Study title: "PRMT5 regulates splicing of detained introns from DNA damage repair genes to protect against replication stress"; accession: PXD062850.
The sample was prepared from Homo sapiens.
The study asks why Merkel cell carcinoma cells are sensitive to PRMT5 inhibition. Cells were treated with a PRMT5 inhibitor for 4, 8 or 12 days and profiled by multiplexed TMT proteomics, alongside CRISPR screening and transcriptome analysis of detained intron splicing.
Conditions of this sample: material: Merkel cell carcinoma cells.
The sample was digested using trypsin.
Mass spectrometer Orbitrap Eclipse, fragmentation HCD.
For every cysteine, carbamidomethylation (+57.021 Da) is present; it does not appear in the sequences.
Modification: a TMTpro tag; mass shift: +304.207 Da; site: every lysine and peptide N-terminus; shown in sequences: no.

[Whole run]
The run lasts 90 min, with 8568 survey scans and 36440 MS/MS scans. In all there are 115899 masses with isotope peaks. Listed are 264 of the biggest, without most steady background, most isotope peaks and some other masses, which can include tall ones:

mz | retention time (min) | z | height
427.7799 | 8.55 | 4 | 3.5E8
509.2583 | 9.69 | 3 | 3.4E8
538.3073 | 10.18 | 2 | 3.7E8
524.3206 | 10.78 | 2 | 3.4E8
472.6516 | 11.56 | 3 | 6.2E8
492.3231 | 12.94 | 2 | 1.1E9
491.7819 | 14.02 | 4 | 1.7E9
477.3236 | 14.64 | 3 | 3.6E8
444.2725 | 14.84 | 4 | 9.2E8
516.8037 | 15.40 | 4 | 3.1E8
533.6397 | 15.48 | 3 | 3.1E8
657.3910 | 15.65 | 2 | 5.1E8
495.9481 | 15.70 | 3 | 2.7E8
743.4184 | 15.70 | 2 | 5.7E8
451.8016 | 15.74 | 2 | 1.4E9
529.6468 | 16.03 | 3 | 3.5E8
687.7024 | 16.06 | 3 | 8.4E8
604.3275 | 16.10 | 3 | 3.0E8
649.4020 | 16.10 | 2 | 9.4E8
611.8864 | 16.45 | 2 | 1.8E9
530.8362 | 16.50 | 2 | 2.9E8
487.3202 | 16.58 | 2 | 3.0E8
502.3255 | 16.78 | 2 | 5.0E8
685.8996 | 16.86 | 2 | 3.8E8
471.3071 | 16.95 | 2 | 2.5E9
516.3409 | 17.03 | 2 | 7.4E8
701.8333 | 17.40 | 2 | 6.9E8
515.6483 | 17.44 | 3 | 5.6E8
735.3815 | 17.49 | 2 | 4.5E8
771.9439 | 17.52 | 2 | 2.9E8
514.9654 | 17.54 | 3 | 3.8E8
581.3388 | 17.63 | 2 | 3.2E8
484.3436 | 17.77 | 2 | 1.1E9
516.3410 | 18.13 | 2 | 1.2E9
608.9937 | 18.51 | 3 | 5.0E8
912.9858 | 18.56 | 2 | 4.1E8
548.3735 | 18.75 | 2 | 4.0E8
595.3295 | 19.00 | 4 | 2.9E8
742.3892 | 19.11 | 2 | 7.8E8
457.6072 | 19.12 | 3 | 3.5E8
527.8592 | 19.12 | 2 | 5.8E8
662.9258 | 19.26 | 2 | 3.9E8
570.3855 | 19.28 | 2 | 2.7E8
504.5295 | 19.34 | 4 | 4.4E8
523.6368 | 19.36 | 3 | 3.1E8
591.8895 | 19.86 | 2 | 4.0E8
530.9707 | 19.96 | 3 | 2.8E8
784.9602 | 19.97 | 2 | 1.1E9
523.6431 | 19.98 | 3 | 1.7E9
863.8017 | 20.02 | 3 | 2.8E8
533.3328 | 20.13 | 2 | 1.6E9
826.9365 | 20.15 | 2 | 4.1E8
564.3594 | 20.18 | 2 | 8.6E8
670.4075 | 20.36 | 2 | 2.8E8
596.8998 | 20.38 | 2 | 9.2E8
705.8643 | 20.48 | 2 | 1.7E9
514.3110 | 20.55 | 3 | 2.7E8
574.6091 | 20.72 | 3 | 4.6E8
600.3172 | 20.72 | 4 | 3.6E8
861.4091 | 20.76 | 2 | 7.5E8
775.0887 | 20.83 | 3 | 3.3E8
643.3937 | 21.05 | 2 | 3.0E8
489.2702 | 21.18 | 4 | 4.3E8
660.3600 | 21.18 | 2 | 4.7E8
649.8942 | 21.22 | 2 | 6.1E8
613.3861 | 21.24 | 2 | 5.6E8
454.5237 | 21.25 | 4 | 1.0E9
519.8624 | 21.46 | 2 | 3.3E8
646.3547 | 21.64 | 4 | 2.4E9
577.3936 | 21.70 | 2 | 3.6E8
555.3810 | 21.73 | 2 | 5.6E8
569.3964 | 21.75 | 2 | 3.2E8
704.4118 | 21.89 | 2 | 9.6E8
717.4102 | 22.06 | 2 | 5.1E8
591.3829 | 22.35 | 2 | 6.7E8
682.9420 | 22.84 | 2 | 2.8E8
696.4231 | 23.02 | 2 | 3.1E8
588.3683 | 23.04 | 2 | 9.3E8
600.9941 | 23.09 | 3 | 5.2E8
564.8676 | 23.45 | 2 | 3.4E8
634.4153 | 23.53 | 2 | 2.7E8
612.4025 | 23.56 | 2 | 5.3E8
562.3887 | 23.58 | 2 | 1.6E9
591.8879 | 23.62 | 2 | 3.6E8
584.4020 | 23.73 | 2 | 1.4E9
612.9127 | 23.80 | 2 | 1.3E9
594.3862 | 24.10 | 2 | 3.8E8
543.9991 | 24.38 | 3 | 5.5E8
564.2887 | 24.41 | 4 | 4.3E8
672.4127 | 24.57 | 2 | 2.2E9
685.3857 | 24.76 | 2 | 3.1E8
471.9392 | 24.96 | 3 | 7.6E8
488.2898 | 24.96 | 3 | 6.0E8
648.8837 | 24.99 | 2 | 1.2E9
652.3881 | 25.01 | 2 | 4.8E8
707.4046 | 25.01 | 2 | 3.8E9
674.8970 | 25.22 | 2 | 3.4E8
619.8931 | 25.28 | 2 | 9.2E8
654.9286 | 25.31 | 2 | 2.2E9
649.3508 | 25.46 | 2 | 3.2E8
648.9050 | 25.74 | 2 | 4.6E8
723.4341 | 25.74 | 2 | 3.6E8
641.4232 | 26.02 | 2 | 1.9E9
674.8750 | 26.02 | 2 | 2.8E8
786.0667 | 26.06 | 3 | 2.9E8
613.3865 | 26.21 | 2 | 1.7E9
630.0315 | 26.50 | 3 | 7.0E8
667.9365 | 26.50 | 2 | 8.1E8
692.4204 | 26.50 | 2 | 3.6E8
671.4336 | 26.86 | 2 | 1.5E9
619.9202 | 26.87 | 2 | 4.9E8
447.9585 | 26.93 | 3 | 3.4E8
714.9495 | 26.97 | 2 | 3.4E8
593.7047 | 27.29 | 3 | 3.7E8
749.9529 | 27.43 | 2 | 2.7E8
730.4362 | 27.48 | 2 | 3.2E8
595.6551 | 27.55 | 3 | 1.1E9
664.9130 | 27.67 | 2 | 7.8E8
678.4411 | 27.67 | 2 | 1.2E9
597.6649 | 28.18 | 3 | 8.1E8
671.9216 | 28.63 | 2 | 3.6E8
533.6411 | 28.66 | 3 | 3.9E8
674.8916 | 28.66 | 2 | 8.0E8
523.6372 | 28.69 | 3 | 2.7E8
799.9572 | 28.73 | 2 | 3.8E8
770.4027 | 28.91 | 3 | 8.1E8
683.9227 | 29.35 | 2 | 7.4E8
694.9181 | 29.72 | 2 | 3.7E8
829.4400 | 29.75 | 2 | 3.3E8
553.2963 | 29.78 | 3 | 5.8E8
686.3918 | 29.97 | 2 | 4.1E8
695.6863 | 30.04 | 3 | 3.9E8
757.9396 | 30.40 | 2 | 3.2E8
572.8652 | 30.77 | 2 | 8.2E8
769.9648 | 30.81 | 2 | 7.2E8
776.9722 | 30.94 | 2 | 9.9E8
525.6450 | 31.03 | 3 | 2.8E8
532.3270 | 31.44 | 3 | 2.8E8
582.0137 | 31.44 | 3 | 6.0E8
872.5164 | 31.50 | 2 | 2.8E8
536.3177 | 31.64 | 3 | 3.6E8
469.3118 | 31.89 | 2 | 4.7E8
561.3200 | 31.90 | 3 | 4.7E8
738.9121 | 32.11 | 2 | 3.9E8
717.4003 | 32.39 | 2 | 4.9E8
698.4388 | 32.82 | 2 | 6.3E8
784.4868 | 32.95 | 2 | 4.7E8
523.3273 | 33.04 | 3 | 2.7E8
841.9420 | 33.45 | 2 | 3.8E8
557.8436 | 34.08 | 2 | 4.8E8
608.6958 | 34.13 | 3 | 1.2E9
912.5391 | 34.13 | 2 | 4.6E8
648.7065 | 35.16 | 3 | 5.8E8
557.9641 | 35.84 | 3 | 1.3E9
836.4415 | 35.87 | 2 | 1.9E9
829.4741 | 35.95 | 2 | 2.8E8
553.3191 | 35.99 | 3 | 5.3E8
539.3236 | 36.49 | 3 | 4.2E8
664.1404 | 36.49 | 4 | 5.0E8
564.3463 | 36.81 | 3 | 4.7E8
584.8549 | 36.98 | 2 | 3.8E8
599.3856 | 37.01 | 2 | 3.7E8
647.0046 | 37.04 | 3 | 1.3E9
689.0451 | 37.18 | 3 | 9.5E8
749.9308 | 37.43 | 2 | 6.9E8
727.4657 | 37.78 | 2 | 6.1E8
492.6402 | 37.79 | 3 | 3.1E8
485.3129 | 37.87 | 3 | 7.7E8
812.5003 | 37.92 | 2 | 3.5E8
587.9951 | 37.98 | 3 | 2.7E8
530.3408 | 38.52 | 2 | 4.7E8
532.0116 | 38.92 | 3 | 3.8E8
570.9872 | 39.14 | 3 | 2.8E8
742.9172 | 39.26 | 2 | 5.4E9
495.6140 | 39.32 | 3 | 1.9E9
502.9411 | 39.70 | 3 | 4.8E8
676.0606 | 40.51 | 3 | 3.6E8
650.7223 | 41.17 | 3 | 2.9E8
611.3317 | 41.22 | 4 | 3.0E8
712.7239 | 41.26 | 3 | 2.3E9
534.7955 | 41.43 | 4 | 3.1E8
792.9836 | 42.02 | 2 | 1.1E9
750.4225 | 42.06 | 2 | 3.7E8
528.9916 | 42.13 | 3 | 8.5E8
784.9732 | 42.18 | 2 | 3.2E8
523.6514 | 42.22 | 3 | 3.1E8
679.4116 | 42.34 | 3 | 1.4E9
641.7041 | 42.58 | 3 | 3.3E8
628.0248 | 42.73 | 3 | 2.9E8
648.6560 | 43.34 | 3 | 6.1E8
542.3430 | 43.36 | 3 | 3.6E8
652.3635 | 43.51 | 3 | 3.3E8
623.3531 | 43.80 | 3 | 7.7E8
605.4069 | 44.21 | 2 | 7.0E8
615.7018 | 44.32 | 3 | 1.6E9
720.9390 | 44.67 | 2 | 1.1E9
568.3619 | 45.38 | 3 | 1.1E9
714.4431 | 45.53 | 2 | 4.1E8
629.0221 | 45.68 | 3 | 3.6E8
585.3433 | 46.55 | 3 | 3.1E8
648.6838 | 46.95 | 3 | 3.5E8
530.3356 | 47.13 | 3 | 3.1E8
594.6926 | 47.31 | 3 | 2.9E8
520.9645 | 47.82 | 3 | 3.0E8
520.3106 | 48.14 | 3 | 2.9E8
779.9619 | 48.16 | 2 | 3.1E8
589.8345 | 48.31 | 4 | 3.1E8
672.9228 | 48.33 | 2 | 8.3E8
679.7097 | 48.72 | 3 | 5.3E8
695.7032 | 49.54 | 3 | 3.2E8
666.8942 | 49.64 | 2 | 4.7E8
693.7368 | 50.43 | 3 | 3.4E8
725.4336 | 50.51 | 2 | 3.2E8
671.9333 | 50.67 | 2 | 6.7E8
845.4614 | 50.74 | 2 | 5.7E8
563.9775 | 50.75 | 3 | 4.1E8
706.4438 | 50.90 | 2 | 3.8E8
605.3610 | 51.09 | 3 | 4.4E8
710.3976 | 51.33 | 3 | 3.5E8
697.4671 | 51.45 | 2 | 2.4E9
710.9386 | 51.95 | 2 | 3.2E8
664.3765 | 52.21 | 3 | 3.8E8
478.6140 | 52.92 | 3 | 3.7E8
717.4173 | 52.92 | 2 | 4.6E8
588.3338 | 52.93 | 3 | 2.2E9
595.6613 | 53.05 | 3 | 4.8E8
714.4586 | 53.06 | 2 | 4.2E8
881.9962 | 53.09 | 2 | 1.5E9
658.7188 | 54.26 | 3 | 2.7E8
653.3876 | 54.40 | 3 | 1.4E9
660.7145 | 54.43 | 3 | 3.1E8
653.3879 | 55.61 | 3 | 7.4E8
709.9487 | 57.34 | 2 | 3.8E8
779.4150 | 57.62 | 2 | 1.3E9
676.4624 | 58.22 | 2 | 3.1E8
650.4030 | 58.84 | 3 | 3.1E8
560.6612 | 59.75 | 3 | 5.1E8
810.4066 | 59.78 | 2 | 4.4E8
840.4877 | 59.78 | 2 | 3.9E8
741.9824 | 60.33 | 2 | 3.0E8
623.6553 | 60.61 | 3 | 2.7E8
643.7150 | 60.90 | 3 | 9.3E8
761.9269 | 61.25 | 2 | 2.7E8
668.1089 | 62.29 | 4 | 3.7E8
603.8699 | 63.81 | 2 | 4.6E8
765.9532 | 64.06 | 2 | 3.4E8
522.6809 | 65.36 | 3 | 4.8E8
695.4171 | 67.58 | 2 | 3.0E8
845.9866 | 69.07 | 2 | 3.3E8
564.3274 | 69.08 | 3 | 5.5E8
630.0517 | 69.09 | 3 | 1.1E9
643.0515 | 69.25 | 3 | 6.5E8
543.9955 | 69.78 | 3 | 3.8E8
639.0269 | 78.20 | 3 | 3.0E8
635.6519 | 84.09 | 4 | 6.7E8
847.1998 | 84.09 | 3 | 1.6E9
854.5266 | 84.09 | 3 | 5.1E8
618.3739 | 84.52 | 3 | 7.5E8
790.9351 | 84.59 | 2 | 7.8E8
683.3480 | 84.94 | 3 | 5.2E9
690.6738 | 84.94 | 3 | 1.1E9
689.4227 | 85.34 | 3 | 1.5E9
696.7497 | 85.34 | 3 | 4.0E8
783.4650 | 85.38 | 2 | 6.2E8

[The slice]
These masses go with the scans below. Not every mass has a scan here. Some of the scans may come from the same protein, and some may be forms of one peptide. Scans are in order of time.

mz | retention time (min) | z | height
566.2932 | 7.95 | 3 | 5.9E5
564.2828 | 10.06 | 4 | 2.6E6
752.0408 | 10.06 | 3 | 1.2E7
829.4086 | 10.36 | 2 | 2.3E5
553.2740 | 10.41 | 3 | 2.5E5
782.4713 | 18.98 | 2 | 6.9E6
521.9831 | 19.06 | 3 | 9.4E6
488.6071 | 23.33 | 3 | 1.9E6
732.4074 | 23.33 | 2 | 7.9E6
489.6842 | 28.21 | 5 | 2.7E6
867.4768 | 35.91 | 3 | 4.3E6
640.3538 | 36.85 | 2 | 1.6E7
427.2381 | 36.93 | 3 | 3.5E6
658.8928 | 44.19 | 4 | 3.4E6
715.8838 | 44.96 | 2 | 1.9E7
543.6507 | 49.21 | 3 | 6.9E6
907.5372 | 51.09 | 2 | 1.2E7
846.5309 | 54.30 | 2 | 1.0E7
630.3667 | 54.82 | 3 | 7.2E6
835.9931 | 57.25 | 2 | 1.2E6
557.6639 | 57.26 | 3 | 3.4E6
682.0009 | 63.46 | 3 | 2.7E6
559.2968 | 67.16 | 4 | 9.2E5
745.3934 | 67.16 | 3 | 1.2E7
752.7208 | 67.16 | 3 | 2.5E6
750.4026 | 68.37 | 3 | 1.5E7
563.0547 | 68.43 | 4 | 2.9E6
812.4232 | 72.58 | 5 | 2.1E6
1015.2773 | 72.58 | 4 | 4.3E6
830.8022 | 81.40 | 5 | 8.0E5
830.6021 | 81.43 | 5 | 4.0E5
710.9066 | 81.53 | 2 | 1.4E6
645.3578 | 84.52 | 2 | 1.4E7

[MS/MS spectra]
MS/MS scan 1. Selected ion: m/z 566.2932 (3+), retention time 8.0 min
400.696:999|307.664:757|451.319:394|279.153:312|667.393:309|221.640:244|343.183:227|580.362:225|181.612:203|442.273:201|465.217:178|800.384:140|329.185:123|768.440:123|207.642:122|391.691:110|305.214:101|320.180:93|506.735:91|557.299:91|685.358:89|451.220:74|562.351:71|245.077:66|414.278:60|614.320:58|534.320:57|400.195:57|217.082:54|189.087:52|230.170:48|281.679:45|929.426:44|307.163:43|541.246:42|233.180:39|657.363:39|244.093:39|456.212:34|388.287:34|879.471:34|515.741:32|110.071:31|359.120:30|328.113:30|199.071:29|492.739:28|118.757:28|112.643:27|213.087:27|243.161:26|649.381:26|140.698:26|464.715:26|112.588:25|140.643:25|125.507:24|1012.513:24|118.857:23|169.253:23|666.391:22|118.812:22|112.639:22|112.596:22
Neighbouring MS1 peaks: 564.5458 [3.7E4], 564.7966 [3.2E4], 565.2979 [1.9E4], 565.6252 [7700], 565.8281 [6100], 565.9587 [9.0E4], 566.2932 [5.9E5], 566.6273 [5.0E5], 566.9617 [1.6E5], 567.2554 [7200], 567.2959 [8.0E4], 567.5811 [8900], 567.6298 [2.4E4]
Labelled peaks: imm(H) at 110.071, internal TS at 189.087, internal SE-H2O at 199.071, internal SE at 217.082, b1++ at 221.640, internal DGA at 244.093, internal DE at 245.077, b2++ at 279.153, y2-H2O++ at 281.679, intact tag at 305.214, b3++ at 307.664, b4++ at 343.183, internal DGAD at 359.120, b5-H2O++ at 391.691, b5++ at 400.696, a1 at 414.278, b1 at 442.273, y1 at 451.319, b6-H2O++ at 456.212, b6++ at 465.217, b7-H2O++ at 506.735, b7++ at 515.741, b2 at 557.299, y2-H2O at 562.351, y2 at 580.362, b3 at 614.320, y3-H2O at 649.381, a4 at 657.363, y3 at 667.393, b4 at 685.358, y4 at 768.440, b5 at 800.384, y5-H2O at 879.471, b6 at 929.426, y6 at 1012.513
Shortlist:
1. HDGADETSEK - very strong
Source protein: Isoform 2 of Protein SET (SET, Q01105-2)

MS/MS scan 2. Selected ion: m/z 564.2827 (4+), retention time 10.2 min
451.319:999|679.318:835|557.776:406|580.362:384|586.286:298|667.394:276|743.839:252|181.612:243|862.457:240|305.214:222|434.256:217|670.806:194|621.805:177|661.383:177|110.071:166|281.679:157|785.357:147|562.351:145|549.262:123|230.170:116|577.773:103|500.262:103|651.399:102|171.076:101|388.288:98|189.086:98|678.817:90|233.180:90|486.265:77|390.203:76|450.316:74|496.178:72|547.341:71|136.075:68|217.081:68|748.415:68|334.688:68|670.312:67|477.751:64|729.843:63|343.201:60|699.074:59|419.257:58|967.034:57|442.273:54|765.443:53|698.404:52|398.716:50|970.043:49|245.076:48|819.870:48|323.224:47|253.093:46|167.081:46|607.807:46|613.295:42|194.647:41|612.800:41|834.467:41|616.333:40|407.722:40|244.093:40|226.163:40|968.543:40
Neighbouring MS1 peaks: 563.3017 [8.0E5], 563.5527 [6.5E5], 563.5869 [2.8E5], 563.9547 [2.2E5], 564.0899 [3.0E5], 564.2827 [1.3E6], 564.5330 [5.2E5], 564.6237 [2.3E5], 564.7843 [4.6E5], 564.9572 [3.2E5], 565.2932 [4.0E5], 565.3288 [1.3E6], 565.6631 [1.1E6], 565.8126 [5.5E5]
Relative to scan 1, this peptide measures about 557.24 Da heavier. Recurring here: that scan's y1, y2 and y3. Moved by the same mass, divided by the ion's charge: scan 1's b1++ to 500.262 (b6++ here), b2++ to 557.776 (b7++ here), b3++ to 586.286 (b8++ here), b4++ to 621.805 (b9++ here), b5++ to 679.318 (b10++ here).
Labelled peaks: imm(H) at 110.071, internal TS-H2O at 171.076, internal TS at 189.086, internal SE at 217.081, y1++ at 226.163, internal DGA at 244.093, internal DE at 245.076, internal HD at 253.093, y2-H2O++ at 281.679, intact tag at 305.214, b1 at 434.256, y1 at 451.319, b6++ at 500.262, b2 at 547.341, b7-NH3++ at 549.262, b7++ at 557.776, y2-H2O at 562.351, b8-NH3++ at 577.773, y2 at 580.362, b8++ at 586.286, b9-H2O++ at 612.800, b9-NH3++ at 613.295, b9++ at 621.805, b3 at 661.383, y3 at 667.394, b10-H2O++ at 670.312, b10-NH3++ at 670.806, b10++ at 679.318, b11++ at 743.839, b4 at 748.415, b12-H2O++ at 785.357, a5 at 834.467, b5 at 862.457
Shortlist:
1. ELNSNHDGADETSEK - very strong
Source protein: Isoform 2 of Protein SET (SET, Q01105-2)

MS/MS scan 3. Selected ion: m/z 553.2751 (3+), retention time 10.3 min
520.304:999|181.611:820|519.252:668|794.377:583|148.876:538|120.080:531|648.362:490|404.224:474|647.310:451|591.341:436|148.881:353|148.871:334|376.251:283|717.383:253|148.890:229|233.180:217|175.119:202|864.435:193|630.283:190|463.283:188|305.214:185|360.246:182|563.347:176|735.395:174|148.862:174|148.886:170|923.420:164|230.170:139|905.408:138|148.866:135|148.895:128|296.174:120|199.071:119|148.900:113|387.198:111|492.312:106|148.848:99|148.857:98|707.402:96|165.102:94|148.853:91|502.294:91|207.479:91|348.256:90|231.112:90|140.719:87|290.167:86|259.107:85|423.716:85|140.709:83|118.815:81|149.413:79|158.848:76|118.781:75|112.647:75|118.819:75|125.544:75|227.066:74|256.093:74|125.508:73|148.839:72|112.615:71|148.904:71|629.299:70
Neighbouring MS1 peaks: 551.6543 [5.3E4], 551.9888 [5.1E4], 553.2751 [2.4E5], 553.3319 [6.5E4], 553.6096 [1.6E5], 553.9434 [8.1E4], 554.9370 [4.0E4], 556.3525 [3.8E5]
Labelled peaks: imm(F) at 120.080, y1 at 175.119, intact tag at 305.214, a1 at 348.256, b1 at 376.251, y3-NH3 at 387.198, y3 at 404.224, b2 at 463.283, a3 at 492.312, b3-H2O at 502.294, y4 at 519.252, b3 at 520.304, a4 at 563.347, b4 at 591.341, y5-H2O at 629.299, y5-NH3 at 630.283, y5 at 647.310, b5 at 648.362, a6 at 707.402, b6-H2O at 717.383, b6 at 735.395, y6 at 794.377, b7 at 864.435, y7-H2O at 905.408, y7 at 923.420
Shortlist:
1. ASGAGSEFQDQTR - very strong
Source protein: Nucleolar MIF4G domain-containing protein 1 (NOM1, Q5C9Z4)

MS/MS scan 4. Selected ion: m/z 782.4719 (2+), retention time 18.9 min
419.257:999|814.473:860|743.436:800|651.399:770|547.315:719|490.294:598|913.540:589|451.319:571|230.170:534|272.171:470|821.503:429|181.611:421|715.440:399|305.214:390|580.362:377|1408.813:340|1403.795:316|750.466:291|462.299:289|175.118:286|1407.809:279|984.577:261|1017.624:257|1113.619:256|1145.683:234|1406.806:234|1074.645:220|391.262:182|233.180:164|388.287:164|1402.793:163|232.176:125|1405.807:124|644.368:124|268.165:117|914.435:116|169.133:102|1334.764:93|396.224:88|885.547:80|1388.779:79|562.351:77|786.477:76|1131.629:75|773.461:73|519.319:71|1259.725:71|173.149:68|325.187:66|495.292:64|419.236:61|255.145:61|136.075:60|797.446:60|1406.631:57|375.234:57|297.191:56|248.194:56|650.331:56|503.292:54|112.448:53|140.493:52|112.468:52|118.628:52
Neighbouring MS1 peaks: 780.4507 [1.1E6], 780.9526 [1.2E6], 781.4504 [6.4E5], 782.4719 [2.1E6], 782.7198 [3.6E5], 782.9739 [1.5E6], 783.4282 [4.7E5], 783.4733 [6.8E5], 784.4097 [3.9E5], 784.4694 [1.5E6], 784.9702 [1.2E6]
Labelled peaks: internal PVA at 268.165, intact tag at 305.214, internal AGPV at 325.187, a1 at 391.262, b1 at 419.257, y1 at 451.319, a2 at 462.299, b2 at 490.294, a3 at 519.319, b3 at 547.315, y2-H2O at 562.351, y2 at 580.362, b4 at 644.368, y3 at 651.399, a5 at 715.440, b5 at 743.436, y4 at 750.466, prec-H2O++ at 773.461, a6 at 786.477, b6-NH3 at 797.446, b6 at 814.473, y5 at 821.503, a7 at 885.547, b7 at 913.540, b8 at 984.577, y7 at 1017.624, y8 at 1074.645, b9 at 1113.619, y9 at 1145.683
Shortlist:
1. NAGPVAVAEK - very strong
Source protein: E3 SUMO-protein ligase ZNF451 (ZNF451, Q9Y4E5)

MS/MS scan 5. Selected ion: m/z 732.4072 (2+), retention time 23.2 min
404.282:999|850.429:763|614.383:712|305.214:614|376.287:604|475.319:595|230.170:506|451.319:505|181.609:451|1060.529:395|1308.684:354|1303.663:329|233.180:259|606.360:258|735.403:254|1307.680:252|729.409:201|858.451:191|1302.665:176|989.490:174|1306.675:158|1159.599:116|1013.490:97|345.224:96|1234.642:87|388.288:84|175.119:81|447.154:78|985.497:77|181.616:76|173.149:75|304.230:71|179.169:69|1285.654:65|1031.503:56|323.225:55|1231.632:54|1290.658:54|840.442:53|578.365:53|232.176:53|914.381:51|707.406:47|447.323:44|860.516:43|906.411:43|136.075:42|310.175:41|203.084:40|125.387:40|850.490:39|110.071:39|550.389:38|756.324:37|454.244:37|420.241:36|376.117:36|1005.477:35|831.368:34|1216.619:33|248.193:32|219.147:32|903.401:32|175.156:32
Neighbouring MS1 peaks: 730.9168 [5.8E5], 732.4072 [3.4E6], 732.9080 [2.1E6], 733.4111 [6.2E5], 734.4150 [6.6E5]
Labelled peaks: imm(Y) at 136.075, internal AM at 203.084, intact tag at 305.214, internal MED at 376.117, a1 at 376.287, b1 at 404.282, internal AMED at 447.154, a2 at 447.323, y1 at 451.319, b2 at 475.319, a3 at 578.365, b3 at 606.360, y2 at 614.383, a4 at 707.406, y3 at 729.409, b4 at 735.403, y4-H2O at 840.442, b5 at 850.429, y4 at 858.451, a6 at 985.497, y5 at 989.490, b6 at 1013.490, y6 at 1060.529
Shortlist:
1. VAMEDYK - very strong
Source protein: SURP and G-patch domain-containing protein 1 (SUGP1, Q8IWZ8)

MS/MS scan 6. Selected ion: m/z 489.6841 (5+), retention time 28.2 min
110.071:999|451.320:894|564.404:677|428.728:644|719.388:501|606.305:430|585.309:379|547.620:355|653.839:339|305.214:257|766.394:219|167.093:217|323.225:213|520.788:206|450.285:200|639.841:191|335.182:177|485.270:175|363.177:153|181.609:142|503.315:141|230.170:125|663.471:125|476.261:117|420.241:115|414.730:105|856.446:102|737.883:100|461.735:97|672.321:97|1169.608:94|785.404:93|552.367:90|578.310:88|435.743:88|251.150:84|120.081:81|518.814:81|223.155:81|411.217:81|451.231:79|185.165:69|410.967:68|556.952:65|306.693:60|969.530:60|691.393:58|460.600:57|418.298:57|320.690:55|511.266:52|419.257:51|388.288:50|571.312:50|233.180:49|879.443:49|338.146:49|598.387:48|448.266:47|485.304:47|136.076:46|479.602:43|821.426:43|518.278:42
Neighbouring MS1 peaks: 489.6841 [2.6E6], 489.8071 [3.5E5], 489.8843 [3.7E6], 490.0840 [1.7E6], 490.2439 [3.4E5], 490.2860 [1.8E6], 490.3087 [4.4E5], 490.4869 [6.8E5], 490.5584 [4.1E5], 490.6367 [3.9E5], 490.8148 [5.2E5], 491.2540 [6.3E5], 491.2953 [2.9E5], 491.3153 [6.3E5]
Labelled peaks: imm(H) at 110.071, internal LH-CO at 223.155, internal LH at 251.150, intact tag at 305.214, internal AEH at 338.146, internal HPAG at 363.177, b1 at 420.241, b5++ at 428.728, internal HIAE at 451.231, y1 at 451.320, b6-H2O++ at 476.261, b6++ at 485.270, b12+++ at 511.266, b7++ at 520.788, b13+++ at 556.952, y2 at 564.404, a3 at 578.310, b8++ at 585.309, b3 at 606.305, b9++ at 653.839, y3 at 663.471, a4 at 691.393, b4 at 719.388, b11++ at 737.883, b12++ at 766.394, b5 at 856.446, b6 at 969.530, b8 at 1169.608
Shortlist:
1. DGELHIAEHPAGHLVLK - very strong
Source protein: Pumilio homolog 3 (PUM3, Q15397)

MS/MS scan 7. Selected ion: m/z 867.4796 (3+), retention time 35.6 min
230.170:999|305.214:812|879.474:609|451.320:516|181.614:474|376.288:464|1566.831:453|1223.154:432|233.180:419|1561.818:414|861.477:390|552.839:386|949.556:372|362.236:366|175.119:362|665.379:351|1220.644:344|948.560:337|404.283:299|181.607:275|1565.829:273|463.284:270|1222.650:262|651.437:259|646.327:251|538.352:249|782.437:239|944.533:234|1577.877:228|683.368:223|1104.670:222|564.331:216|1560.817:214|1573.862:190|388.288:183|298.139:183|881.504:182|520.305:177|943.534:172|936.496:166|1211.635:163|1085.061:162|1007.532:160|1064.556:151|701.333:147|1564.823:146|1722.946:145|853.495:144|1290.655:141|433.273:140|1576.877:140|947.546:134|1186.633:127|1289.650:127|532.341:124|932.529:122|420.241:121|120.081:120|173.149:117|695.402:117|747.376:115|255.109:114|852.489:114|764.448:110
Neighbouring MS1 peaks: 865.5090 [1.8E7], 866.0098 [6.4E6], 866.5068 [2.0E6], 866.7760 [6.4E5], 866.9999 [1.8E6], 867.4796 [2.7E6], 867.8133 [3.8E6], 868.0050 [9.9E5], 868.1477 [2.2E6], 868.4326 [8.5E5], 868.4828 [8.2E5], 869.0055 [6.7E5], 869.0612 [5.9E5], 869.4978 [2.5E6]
Labelled peaks: imm(F) at 120.081, internal PAE at 298.139, intact tag at 305.214, b1 at 362.236, y1 at 451.320, b2 at 463.284, y2 at 538.352, y7++ at 552.839, b3 at 564.331, y3 at 651.437, b4 at 665.379, y10++ at 695.402, b5 at 764.448, y14++ at 861.477, b6 at 879.474, b7 at 936.496, y6 at 948.560, y6 isotope at 949.556, b8 at 1007.532, b9 at 1064.556, y7 at 1104.670, y12-NH3 at 1576.877, y12-NH3 isotope at 1577.877
Shortlist:
1. GTTTVDGAGFGIDRPAELSK - very strong
Source protein: SURP and G-patch domain-containing protein 1 (SUGP1, Q8IWZ8)

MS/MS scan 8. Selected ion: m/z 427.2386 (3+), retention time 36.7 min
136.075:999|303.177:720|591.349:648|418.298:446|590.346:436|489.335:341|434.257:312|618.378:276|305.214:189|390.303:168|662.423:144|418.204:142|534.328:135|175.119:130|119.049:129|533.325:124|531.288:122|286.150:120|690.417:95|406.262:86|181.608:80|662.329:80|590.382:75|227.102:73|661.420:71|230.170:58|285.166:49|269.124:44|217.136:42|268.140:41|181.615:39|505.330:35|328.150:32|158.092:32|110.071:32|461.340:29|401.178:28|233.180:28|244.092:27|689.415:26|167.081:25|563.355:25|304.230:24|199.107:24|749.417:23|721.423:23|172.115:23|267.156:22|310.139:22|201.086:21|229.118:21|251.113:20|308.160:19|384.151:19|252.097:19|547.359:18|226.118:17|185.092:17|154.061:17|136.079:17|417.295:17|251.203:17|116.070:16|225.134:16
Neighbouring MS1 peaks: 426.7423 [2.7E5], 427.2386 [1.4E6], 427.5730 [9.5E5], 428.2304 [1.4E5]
Labelled peaks: y1-NH3 at 158.092, y1 at 175.119, y2-H2O at 285.166, y2-NH3 at 286.150, y2 at 303.177, intact tag at 305.214, a1 at 390.303, y3-NH3 at 401.178, y3 at 418.204, b1 at 418.298, a2 at 461.340, b2 at 489.335, y4 at 531.288, a3 at 590.382, b3 at 618.378, y5 at 662.329, a4 at 721.423, b4 at 749.417
Shortlist:
1. LAEMLDQR - very strong
Source protein: E3 ubiquitin-protein ligase BRE1A (RNF20, Q5VTR2)

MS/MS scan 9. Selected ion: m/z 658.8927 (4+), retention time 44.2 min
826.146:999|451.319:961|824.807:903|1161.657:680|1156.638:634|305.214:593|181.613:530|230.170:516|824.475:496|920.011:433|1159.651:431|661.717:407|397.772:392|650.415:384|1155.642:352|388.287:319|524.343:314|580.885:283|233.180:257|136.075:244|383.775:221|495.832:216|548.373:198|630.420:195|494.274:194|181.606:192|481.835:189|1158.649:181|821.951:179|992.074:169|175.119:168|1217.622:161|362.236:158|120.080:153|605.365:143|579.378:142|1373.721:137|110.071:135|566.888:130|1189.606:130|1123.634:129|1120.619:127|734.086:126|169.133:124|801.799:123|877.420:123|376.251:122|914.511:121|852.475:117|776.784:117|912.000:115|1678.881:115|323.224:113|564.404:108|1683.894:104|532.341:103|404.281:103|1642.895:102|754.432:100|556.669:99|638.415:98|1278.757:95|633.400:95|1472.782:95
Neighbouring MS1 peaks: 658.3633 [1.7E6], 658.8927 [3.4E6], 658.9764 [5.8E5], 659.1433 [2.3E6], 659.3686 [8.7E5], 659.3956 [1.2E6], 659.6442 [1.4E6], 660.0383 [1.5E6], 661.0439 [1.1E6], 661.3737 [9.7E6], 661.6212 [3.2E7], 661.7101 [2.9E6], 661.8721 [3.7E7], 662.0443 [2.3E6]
Labelled peaks: intact tag at 305.214, b1 at 362.236, b2++ at 397.772, y1 at 451.319, b4++ at 495.832, b5++ at 524.343, y2 at 579.378, b6++ at 580.885, b7++ at 630.420, y3 at 650.415, y13++ at 821.951, y5 at 852.475, y15++ at 920.011, b14++ at 992.074, y8 at 1217.622, y10 at 1373.721, y11 at 1472.782, y13 at 1642.895
Shortlist:
1. GKPVGLVGVTELSDAQK, carrying a sodium ion in place of a proton (+21.982 Da) at an undetermined site - strong
Source protein: SURP and G-patch domain-containing protein 1 (SUGP1, Q8IWZ8)

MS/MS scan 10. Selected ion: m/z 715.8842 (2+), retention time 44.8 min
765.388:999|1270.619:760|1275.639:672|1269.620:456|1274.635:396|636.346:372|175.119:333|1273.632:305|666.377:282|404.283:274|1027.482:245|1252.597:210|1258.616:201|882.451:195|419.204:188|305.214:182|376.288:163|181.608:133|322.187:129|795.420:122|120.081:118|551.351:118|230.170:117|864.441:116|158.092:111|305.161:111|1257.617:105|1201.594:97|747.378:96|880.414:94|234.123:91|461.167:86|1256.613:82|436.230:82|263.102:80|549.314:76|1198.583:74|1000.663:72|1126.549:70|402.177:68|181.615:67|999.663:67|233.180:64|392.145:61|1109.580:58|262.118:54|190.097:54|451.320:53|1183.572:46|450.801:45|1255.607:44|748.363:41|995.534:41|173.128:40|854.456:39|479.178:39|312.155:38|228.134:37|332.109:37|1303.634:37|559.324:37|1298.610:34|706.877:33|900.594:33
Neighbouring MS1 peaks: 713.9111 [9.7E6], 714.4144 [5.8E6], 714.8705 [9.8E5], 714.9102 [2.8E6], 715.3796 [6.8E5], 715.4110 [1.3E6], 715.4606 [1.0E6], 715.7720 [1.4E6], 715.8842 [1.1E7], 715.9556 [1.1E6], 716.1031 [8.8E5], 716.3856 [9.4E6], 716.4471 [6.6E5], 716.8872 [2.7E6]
Labelled peaks: imm(F) at 120.081, y1-NH3 at 158.092, y1 at 175.119, internal LN at 228.134, internal NF-CO at 234.123, internal NF at 262.118, internal FD at 263.102, y2-NH3 at 305.161, intact tag at 305.214, y2 at 322.187, internal DES at 332.109, a1 at 376.288, internal FDE at 392.145, b1 at 404.283, y3-NH3 at 419.204, y3 at 436.230, internal FDES at 479.178, y4 at 549.314, b2 at 551.351, y5 at 636.346, b3 at 666.377, prec-H2O++ at 706.877, y6-H2O at 747.378, y6-NH3 at 748.363, y6 at 765.388, b4 at 795.420, a5 at 854.456, b5-H2O at 864.441, y7 at 880.414, b5 at 882.451, b6 at 995.534, y8 at 1027.482, b7 at 1109.580
Shortlist:
1. VFDESLNFR - very strong
Source protein: Centrosomal protein of 170 kDa (CEP170, Q5SW79)

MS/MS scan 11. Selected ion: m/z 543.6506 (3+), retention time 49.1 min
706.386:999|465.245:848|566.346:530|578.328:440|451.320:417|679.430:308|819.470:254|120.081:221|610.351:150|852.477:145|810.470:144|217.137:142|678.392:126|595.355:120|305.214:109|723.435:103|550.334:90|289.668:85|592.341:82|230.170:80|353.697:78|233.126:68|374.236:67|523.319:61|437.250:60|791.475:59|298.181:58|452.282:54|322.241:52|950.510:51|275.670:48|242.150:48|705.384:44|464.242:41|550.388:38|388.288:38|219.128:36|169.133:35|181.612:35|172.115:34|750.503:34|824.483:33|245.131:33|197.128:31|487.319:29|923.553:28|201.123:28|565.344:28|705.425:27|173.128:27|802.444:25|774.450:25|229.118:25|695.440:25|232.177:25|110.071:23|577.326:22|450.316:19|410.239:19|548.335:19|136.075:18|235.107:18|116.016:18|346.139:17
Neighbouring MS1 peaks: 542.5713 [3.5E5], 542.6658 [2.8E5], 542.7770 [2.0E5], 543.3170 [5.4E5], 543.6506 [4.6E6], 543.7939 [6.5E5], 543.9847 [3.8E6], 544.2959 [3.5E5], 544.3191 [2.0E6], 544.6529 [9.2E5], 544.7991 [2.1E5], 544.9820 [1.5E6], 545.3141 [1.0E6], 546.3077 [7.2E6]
Labelled peaks: internal LD-CO at 201.123, internal IM-CO at 217.137, internal LD at 229.118, internal LQ at 242.150, internal IM at 245.131, intact tag at 305.214, a1 at 437.250, y1 at 451.320, b1 at 465.245, y2-H2O at 548.335, a2 at 550.334, y2 at 566.346, b2 at 578.328, a3 at 678.392, y3 at 679.430, b3 at 706.386, a4 at 791.475, b4-NH3 at 802.444, y4 at 810.470, b4 at 819.470, y5 at 923.553, b5 at 950.510
Shortlist:
1. CLQIMLDK - very strong
Source protein: E3 SUMO-protein ligase ZNF451 (ZNF451, Q9Y4E5)

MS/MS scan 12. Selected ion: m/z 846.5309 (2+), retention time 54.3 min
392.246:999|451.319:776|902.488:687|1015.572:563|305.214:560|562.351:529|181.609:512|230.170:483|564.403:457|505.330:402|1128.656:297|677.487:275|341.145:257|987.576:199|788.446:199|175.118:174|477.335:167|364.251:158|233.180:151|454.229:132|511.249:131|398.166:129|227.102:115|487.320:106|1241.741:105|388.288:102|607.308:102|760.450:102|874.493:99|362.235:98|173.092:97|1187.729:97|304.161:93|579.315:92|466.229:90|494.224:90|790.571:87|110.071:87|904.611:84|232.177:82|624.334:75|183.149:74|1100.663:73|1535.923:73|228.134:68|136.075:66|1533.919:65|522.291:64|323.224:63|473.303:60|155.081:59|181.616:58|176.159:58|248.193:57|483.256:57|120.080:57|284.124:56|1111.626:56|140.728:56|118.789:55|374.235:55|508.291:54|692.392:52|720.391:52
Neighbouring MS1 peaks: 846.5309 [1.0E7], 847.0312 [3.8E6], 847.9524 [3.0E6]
Labelled peaks: internal GP at 155.081, internal PE at 227.102, internal NL at 228.134, internal GPE at 284.124, intact tag at 305.214, internal PEN at 341.145, a1 at 364.251, b1 at 392.246, internal GPEN at 398.166, y1 at 451.319, internal PENL at 454.229, a2 at 477.335, b2-H2O at 487.320, b2 at 505.330, b3 at 562.351, y2 at 564.403, y3 at 677.487, a5 at 760.450, b5 at 788.446, y4 at 790.571, a6 at 874.493, b6 at 902.488, y5 at 904.611, a7 at 987.576, b7 at 1015.572, a8 at 1100.663, b8-NH3 at 1111.626, b8 at 1128.656, y8 at 1187.729, b9 at 1241.741
Shortlist:
1. SLGPENLLLK - very strong
Source protein: Phospholipid-transporting ATPase IG (ATP11C, Q8NB49)

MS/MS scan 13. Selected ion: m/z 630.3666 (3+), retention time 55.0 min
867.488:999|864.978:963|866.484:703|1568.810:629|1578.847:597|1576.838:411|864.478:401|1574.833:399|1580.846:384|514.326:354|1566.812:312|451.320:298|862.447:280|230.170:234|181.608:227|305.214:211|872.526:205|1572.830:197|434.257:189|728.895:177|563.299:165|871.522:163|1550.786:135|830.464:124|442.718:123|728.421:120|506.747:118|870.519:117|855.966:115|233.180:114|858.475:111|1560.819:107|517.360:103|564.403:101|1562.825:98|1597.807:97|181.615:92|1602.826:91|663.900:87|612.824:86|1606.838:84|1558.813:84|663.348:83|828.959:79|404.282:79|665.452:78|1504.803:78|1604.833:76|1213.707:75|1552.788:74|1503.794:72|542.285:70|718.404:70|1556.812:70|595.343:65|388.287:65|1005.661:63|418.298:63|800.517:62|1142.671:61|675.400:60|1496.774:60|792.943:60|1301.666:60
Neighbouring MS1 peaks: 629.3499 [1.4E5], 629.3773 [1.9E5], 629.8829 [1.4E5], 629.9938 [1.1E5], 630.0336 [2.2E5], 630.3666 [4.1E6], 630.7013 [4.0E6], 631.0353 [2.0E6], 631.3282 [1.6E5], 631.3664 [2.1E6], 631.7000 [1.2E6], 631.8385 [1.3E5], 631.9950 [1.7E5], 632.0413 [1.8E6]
Labelled peaks: nothing assigned
Shortlist: not identified

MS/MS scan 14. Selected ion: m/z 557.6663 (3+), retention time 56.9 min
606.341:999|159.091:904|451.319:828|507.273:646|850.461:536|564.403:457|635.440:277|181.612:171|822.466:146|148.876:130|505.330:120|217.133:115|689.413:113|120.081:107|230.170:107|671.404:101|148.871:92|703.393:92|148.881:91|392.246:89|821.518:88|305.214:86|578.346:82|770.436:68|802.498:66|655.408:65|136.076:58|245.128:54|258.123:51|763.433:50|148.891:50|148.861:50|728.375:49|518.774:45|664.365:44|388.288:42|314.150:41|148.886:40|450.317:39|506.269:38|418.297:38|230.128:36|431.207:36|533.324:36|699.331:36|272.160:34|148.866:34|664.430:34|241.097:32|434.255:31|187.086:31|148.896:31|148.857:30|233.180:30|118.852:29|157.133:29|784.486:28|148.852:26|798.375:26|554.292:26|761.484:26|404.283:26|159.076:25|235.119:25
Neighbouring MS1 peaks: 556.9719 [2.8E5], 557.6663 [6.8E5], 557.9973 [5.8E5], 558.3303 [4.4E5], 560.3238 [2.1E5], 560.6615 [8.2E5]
Labelled peaks: imm(F) at 120.081, imm(W) at 159.091, internal PF-CO at 217.133, internal WA-CO at 230.128, internal PF at 245.128, internal WA at 258.123, intact tag at 305.214, b1 at 392.246, internal PFW at 431.207, y1 at 451.319, b2 at 507.273, y6++ at 533.324, y2 at 564.403, a3 at 578.346, b3 at 606.341, y3 at 635.440, b4 at 703.393, y4 at 821.518, a5 at 822.466, b5 at 850.461
Shortlist:
1. SDVPFWAIK - very strong
Source protein: Cathepsin F (CTSF, Q9UBX1)

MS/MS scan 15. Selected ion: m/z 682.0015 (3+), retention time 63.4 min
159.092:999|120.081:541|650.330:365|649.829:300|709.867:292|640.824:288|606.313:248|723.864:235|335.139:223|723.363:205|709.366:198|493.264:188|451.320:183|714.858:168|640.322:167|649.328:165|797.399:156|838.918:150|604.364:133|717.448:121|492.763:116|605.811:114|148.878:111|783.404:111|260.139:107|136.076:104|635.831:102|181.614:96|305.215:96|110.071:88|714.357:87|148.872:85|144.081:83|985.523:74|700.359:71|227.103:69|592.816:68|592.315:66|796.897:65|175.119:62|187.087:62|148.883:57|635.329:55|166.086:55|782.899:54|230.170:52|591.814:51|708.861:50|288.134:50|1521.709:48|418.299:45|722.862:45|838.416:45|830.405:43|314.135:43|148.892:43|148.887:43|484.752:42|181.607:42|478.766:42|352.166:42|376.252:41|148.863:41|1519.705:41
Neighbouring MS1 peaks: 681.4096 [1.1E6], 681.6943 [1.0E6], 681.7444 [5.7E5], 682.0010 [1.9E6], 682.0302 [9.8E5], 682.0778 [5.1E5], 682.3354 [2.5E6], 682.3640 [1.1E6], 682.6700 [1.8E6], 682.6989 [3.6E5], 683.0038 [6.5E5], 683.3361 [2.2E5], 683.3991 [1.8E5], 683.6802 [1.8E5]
Labelled peaks: imm(H) at 110.071, imm(F) at 120.081, imm(W) at 159.092, y1 at 166.086, intact tag at 305.215, internal PES at 314.135, y2 at 352.166, b5++ at 492.763, b7++ at 605.811, b8-H2O++ at 640.322, b8++ at 649.328, b9++ at 722.862
Shortlist:
1. RQHEEPESFFTWF - moderate
Source protein: Isoform 2 of Protein SET (SET, Q01105-2) (or a close relative), if the peptide is right

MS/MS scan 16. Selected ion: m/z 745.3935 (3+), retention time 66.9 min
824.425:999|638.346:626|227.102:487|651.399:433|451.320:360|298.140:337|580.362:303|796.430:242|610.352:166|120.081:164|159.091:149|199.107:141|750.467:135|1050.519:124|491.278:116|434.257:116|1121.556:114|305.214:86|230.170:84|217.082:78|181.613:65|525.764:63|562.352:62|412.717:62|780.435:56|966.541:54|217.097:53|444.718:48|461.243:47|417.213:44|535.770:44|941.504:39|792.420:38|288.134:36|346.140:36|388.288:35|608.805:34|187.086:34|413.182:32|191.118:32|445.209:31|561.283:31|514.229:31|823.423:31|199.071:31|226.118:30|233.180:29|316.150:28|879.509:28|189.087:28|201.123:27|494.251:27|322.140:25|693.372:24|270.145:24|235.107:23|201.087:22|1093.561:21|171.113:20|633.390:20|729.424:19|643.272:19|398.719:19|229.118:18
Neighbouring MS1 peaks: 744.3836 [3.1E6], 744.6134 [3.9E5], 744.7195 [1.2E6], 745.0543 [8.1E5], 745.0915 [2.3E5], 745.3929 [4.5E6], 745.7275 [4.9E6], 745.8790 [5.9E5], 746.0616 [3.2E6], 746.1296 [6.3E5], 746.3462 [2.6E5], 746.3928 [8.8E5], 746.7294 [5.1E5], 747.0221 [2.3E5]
Labelled peaks: imm(F) at 120.081, imm(W) at 159.091, internal VA at 171.113, internal SE-CO at 189.087, internal SE-H2O at 199.071, internal PE-CO at 199.107, internal EA at 201.087, internal EV-CO at 201.123, internal SE at 217.082, internal FS-H2O at 217.097, internal PE at 227.102, internal EV at 229.118, internal FS at 235.107, internal PEA at 298.140, intact tag at 305.214, internal SEV at 316.150, internal WPE at 413.182, b1 at 434.257, internal PEAF at 445.209, y1 at 451.320, b2 at 491.278, y2-H2O at 562.352, y2 at 580.362, a3 at 610.352, y3-H2O at 633.390, b3 at 638.346, y3 at 651.399, y4 at 750.467, a4 at 796.430, b4 at 824.425, y5 at 879.509, y6 at 966.541, b6 at 1050.519, a7 at 1093.561, b7 at 1121.556
Shortlist:
1. EGFWPEAFSEVAEK - very strong
Source protein: Probable RNA-binding protein EIF1AD (EIF1AD, Q8N9N8)

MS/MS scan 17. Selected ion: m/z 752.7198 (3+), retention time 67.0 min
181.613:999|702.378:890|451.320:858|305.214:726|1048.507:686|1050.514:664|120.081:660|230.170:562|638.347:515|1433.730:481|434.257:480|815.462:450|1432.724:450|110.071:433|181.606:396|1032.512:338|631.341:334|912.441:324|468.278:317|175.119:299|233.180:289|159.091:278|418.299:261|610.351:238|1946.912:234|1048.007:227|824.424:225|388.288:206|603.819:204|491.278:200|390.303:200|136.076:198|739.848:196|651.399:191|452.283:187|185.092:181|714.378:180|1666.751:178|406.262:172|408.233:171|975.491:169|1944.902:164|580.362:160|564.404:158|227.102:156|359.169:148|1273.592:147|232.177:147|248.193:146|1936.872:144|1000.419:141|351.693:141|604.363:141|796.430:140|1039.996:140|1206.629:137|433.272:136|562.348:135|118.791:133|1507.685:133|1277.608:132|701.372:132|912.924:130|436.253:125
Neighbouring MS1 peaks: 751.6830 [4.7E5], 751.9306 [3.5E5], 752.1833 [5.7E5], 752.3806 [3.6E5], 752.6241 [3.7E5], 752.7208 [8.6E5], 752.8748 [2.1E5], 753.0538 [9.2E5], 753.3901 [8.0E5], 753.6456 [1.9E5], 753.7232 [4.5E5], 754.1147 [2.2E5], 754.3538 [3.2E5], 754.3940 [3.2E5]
Compared with scan 16, this peptide measures about 21.98 Da heavier. The peaks in common include that scan's b1, b2, b3, b4, b6, y1, y2 and y3.
Labelled peaks: imm(F) at 120.081, imm(W) at 159.091, intact tag at 305.214, a1 at 406.262, b1 at 434.257, y1 at 451.320, b2 at 491.278, y2-H2O at 562.348, y2 at 580.362, y8++ at 603.819, a3 at 610.351, b3 at 638.347, y3 at 651.399, a4 at 796.430, b4 at 824.424, b6-H2O at 1032.512, b6 at 1050.514, y8 at 1206.629, y10 at 1432.724, y10 isotope at 1433.730
Shortlist:
1. EGFWPEAFSEVAEK plus a sodium ion in place of a proton (+21.982 Da), site not determined - strong
Source protein: Probable RNA-binding protein EIF1AD (EIF1AD, Q8N9N8)

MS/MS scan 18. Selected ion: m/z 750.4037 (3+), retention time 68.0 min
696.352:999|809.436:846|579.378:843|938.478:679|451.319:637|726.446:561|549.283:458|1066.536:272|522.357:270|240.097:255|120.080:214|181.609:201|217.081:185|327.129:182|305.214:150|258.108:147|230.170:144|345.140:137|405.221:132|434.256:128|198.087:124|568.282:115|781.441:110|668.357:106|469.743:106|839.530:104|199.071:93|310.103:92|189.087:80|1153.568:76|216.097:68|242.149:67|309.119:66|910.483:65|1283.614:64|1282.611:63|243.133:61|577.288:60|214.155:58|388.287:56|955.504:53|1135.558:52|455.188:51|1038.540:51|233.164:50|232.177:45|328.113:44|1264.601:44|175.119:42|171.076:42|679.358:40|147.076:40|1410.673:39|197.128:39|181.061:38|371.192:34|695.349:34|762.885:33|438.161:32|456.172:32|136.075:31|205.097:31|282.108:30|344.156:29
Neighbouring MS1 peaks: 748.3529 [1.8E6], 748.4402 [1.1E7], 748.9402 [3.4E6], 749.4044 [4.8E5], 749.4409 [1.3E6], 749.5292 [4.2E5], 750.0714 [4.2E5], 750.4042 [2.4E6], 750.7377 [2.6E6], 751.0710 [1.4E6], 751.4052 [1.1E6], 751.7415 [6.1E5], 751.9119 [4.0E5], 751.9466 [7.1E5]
Labelled peaks: imm(F) at 120.080, internal SE-CO at 189.087, internal QS-H2O at 198.087, internal SE-H2O at 199.071, internal FG at 205.097, internal QL-CO at 214.155, internal QS at 216.097, internal SE at 217.081, internal EQ-H2O at 240.097, internal QL at 242.149, internal LE at 243.133, internal EQ at 258.108, intact tag at 305.214, internal EQS-H2O at 327.129, internal EQS at 345.140, internal LEQ at 371.192, b1 at 434.256, y1 at 451.319, y2 at 522.357, b2 at 549.283, y3 at 579.378, a3 at 668.357, b3 at 696.352, y4 at 726.446, a4 at 781.441, b4 at 809.436, y5 at 839.530, a5 at 910.483, b5 at 938.478, a6 at 1038.540, b6 at 1066.536, b7-H2O at 1135.558, b7 at 1153.568, b8-H2O at 1264.601, b8 at 1282.611, b8 isotope at 1283.614, b9 at 1410.673
Shortlist:
1. EDFLEQSEQLFGAK - very strong
Source protein: Alpha-2-antiplasmin (SERPINF2, P08697)

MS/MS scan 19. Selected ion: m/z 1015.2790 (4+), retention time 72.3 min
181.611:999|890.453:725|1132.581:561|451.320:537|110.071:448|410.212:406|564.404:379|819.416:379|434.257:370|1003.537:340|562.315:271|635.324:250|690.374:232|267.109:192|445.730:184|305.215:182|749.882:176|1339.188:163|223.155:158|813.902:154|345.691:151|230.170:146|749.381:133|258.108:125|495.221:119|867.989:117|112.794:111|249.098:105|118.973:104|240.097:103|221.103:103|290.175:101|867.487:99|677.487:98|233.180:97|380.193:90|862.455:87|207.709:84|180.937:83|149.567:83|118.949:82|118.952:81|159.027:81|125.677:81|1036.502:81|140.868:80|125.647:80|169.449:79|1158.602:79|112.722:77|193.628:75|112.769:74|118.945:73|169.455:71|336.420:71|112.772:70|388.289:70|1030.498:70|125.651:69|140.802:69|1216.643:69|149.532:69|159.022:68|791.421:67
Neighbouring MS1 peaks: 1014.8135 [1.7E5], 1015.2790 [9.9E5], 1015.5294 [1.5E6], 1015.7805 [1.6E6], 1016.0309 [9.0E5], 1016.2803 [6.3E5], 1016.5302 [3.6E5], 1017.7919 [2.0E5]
Labelled peaks: imm(H) at 110.071, internal QE-H2O at 240.097, internal EH-H2O at 249.098, internal QE at 258.108, internal EH at 267.109, intact tag at 305.215, internal IEH at 380.193, b1 at 434.257, y1 at 451.320, internal EHID at 495.221, b2 at 562.315, y2 at 564.404, b8++ at 635.324, y3 at 677.487, b3 at 690.374, b10++ at 749.381, b10++ isotope at 749.882, a4 at 791.421, b11++ at 813.902, b4 at 819.416, a5 at 862.455, y12++ at 867.487, y12++ isotope at 867.989, b5 at 890.453, b6 at 1003.537, b7 at 1132.581, y17-NH3++ at 1158.602, y18++ at 1216.643
Shortlist:
1. EQQEAIEHIDEVQNEIDRLNEQASEEILK - very strong
Source protein: Isoform 2 of Protein SET (SET, Q01105-2) (or a close relative)

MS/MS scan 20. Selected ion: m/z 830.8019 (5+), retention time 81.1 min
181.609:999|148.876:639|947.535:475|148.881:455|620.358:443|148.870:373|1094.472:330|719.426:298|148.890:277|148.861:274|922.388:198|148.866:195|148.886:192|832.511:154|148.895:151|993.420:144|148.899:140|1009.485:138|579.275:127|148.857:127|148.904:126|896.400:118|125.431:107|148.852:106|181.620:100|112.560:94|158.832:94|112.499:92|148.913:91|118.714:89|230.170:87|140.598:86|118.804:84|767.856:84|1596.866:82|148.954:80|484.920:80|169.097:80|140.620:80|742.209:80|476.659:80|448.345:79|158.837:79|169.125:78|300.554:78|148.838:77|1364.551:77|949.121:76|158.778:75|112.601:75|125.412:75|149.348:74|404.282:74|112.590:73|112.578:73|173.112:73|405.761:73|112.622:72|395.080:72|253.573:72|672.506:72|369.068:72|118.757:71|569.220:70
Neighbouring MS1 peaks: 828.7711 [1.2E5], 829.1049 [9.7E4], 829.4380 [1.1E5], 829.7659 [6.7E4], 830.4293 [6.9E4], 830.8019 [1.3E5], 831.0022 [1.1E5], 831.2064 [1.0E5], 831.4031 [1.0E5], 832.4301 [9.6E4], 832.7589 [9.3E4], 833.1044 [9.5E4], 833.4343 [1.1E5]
Labelled peaks: b1 at 404.282, y5 at 579.275, b3 at 620.358, b4 at 719.426, b5 at 832.511, y8 at 922.388, b6 at 947.535, y9 at 993.420, y10 at 1094.472
Shortlist:
1. VTDVLDPALGPSDEELLASLDENDELTANNDTSSER selected as M+1 - strong
2. VTDVLDPALGPSDEELLASLDEN[Deamidated]DELTANNDTSSER - very weak
Source protein: RecQ-mediated genome instability protein 1 (RMI1, Q9H9A7)

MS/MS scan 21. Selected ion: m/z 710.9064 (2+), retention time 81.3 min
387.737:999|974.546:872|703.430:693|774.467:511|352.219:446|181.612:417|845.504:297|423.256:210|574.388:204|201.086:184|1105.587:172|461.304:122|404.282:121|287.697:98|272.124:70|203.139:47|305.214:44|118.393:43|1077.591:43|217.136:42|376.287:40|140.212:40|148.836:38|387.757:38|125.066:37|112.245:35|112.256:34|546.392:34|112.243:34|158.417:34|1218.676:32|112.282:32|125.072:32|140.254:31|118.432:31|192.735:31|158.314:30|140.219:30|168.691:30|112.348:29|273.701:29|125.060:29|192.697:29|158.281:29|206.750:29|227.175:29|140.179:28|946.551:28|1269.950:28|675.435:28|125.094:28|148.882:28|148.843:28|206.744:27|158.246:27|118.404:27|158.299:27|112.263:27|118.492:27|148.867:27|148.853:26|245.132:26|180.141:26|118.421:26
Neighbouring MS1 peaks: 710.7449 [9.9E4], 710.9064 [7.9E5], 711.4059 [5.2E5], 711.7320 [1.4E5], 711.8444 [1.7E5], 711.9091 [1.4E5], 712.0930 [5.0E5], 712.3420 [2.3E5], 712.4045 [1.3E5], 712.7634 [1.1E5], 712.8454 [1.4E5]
Labelled peaks: internal EA at 201.086, y2 at 203.139, internal ML-CO at 217.136, internal LL at 227.175, internal ML at 245.132, internal EAA at 272.124, intact tag at 305.214, a1 at 376.287, b1 at 404.282, b2 at 461.304, a3 at 546.392, b3 at 574.388, a4 at 675.435, b4 at 703.430, b5 at 774.467, b6 at 845.504, a7 at 946.551, b7 at 974.546, a8 at 1077.591, b8 at 1105.587, b9 at 1218.676
Shortlist:
1. VGIEAAEMLLA - very strong
Source protein: RNA 3'-terminal phosphate cyclase (RTCA, O00442)

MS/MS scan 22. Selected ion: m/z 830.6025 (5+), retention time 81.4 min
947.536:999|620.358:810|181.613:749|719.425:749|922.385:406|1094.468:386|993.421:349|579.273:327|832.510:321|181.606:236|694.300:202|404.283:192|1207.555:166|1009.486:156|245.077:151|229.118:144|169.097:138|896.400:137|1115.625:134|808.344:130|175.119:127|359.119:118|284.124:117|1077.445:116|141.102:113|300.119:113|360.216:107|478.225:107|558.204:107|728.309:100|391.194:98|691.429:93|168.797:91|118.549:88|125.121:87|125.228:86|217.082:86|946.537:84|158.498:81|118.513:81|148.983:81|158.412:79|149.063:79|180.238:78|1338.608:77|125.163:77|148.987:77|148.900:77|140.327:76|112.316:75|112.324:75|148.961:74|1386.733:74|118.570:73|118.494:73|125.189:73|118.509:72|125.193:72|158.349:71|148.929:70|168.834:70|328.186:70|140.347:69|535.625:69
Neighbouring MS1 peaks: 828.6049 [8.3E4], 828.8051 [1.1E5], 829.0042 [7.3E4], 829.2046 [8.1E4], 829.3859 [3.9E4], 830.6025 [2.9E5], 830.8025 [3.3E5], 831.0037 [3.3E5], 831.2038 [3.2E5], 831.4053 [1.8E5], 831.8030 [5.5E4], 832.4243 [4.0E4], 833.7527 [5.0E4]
Labelled peaks: internal PA-CO at 141.102, internal PA at 169.097, y1 at 175.119, internal TD at 217.082, internal LD at 229.118, internal DE at 245.077, internal DPA at 284.124, internal PSD at 300.119, internal DVL at 328.186, internal DEN at 359.119, y3 at 391.194, b1 at 404.283, y4 at 478.225, internal PSDEE at 558.204, y5 at 579.273, b3 at 620.358, a4 at 691.429, y6 at 694.300, b4 at 719.425, y7 at 808.344, b5 at 832.510, y8 at 922.385, b6 at 947.536, y9 at 993.421, y10-NH3 at 1077.445, y10 at 1094.468, b8 at 1115.625, y11 at 1207.555
Shortlist:
1. VTDVLDPALGPSDEELLASLDENDELTANNDTSSER - strong
Source protein: RecQ-mediated genome instability protein 1 (RMI1, Q9H9A7)

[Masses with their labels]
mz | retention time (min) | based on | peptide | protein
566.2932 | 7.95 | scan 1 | HDGADETSEK | SET
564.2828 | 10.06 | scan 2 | ELNSNHDGADETSEK | SET
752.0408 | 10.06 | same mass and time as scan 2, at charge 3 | ELNSNHDGADETSEK | SET
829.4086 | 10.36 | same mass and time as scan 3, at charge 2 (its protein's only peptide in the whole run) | ASGAGSEFQDQTR | NOM1 (rests on one peptide)
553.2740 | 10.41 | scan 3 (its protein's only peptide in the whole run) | ASGAGSEFQDQTR | NOM1 (rests on one peptide)
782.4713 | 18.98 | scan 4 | NAGPVAVAEK | ZNF451
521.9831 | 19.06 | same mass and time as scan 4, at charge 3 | NAGPVAVAEK | ZNF451
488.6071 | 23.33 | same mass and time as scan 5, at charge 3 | VAMEDYK | SUGP1
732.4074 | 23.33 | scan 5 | VAMEDYK | SUGP1
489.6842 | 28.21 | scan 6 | DGELHIAEHPAGHLVLK | PUM3
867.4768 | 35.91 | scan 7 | GTTTVDGAGFGIDRPAELSK | SUGP1
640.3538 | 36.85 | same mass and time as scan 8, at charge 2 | LAEMLDQR | RNF20
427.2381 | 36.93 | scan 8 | LAEMLDQR | RNF20
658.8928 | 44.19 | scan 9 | GKPVGLVGVTELSDAQK with a sodium ion in place of a proton (+21.982 Da) (unlocalised) | SUGP1
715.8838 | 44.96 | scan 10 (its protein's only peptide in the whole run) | VFDESLNFR | CEP170 (rests on one peptide)
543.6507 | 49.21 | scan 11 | CLQIMLDK | ZNF451
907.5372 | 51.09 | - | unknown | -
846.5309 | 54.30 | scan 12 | SLGPENLLLK | ATP11C
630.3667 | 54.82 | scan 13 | unknown | -
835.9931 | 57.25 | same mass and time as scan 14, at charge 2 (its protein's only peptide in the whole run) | SDVPFWAIK | CTSF (rests on one peptide)
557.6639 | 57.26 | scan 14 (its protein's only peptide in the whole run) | SDVPFWAIK | CTSF (rests on one peptide)
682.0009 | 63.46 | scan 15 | RQHEEPESFFTWF (uncertain) | SET (or a close relative), if the peptide is right
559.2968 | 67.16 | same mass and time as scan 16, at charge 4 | EGFWPEAFSEVAEK | EIF1AD
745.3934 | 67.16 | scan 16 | EGFWPEAFSEVAEK | EIF1AD
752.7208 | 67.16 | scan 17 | EGFWPEAFSEVAEK, carrying a sodium ion in place of a proton (+21.982 Da) at an undetermined site | EIF1AD
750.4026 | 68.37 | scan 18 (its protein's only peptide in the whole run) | EDFLEQSEQLFGAK | SERPINF2 (rests on one peptide)
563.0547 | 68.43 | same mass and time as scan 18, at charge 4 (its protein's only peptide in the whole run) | EDFLEQSEQLFGAK | SERPINF2 (rests on one peptide)
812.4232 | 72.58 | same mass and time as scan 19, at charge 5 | EQQEAIEHIDEVQNEIDRLNEQASEEILK | SET (or a close relative)
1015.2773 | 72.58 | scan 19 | EQQEAIEHIDEVQNEIDRLNEQASEEILK | SET (or a close relative)
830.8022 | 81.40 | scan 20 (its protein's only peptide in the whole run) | VTDVLDPALGPSDEELLASLDENDELTANNDTSSER selected as M+1 | RMI1 (rests on one peptide)
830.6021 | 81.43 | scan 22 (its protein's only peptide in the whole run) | VTDVLDPALGPSDEELLASLDENDELTANNDTSSER | RMI1 (rests on one peptide)
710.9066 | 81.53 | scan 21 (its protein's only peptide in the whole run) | VGIEAAEMLLA | RTCA (rests on one peptide)
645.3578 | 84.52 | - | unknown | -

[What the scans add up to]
- Scans 1, 2 and 19: 3 peptides of Isoform 2 of Protein SET (SET, Q01105-2). These scans cover residues 12-55 of its 277 residues. 1 of the peptides could also come from a close relative. Scan 15 may belong here too.
- Scans 4 and 11: 2 peptides of E3 SUMO-protein ligase ZNF451 (ZNF451, Q9Y4E5). These scans cover residues 340-349 and 741-748 of its 1061 residues.
- Scans 5, 7 and 9: 3 peptides of SURP and G-patch domain-containing protein 1 (SUGP1, Q8IWZ8). These scans cover residues 209-215, 426-442 and 595-614 of its 645 residues.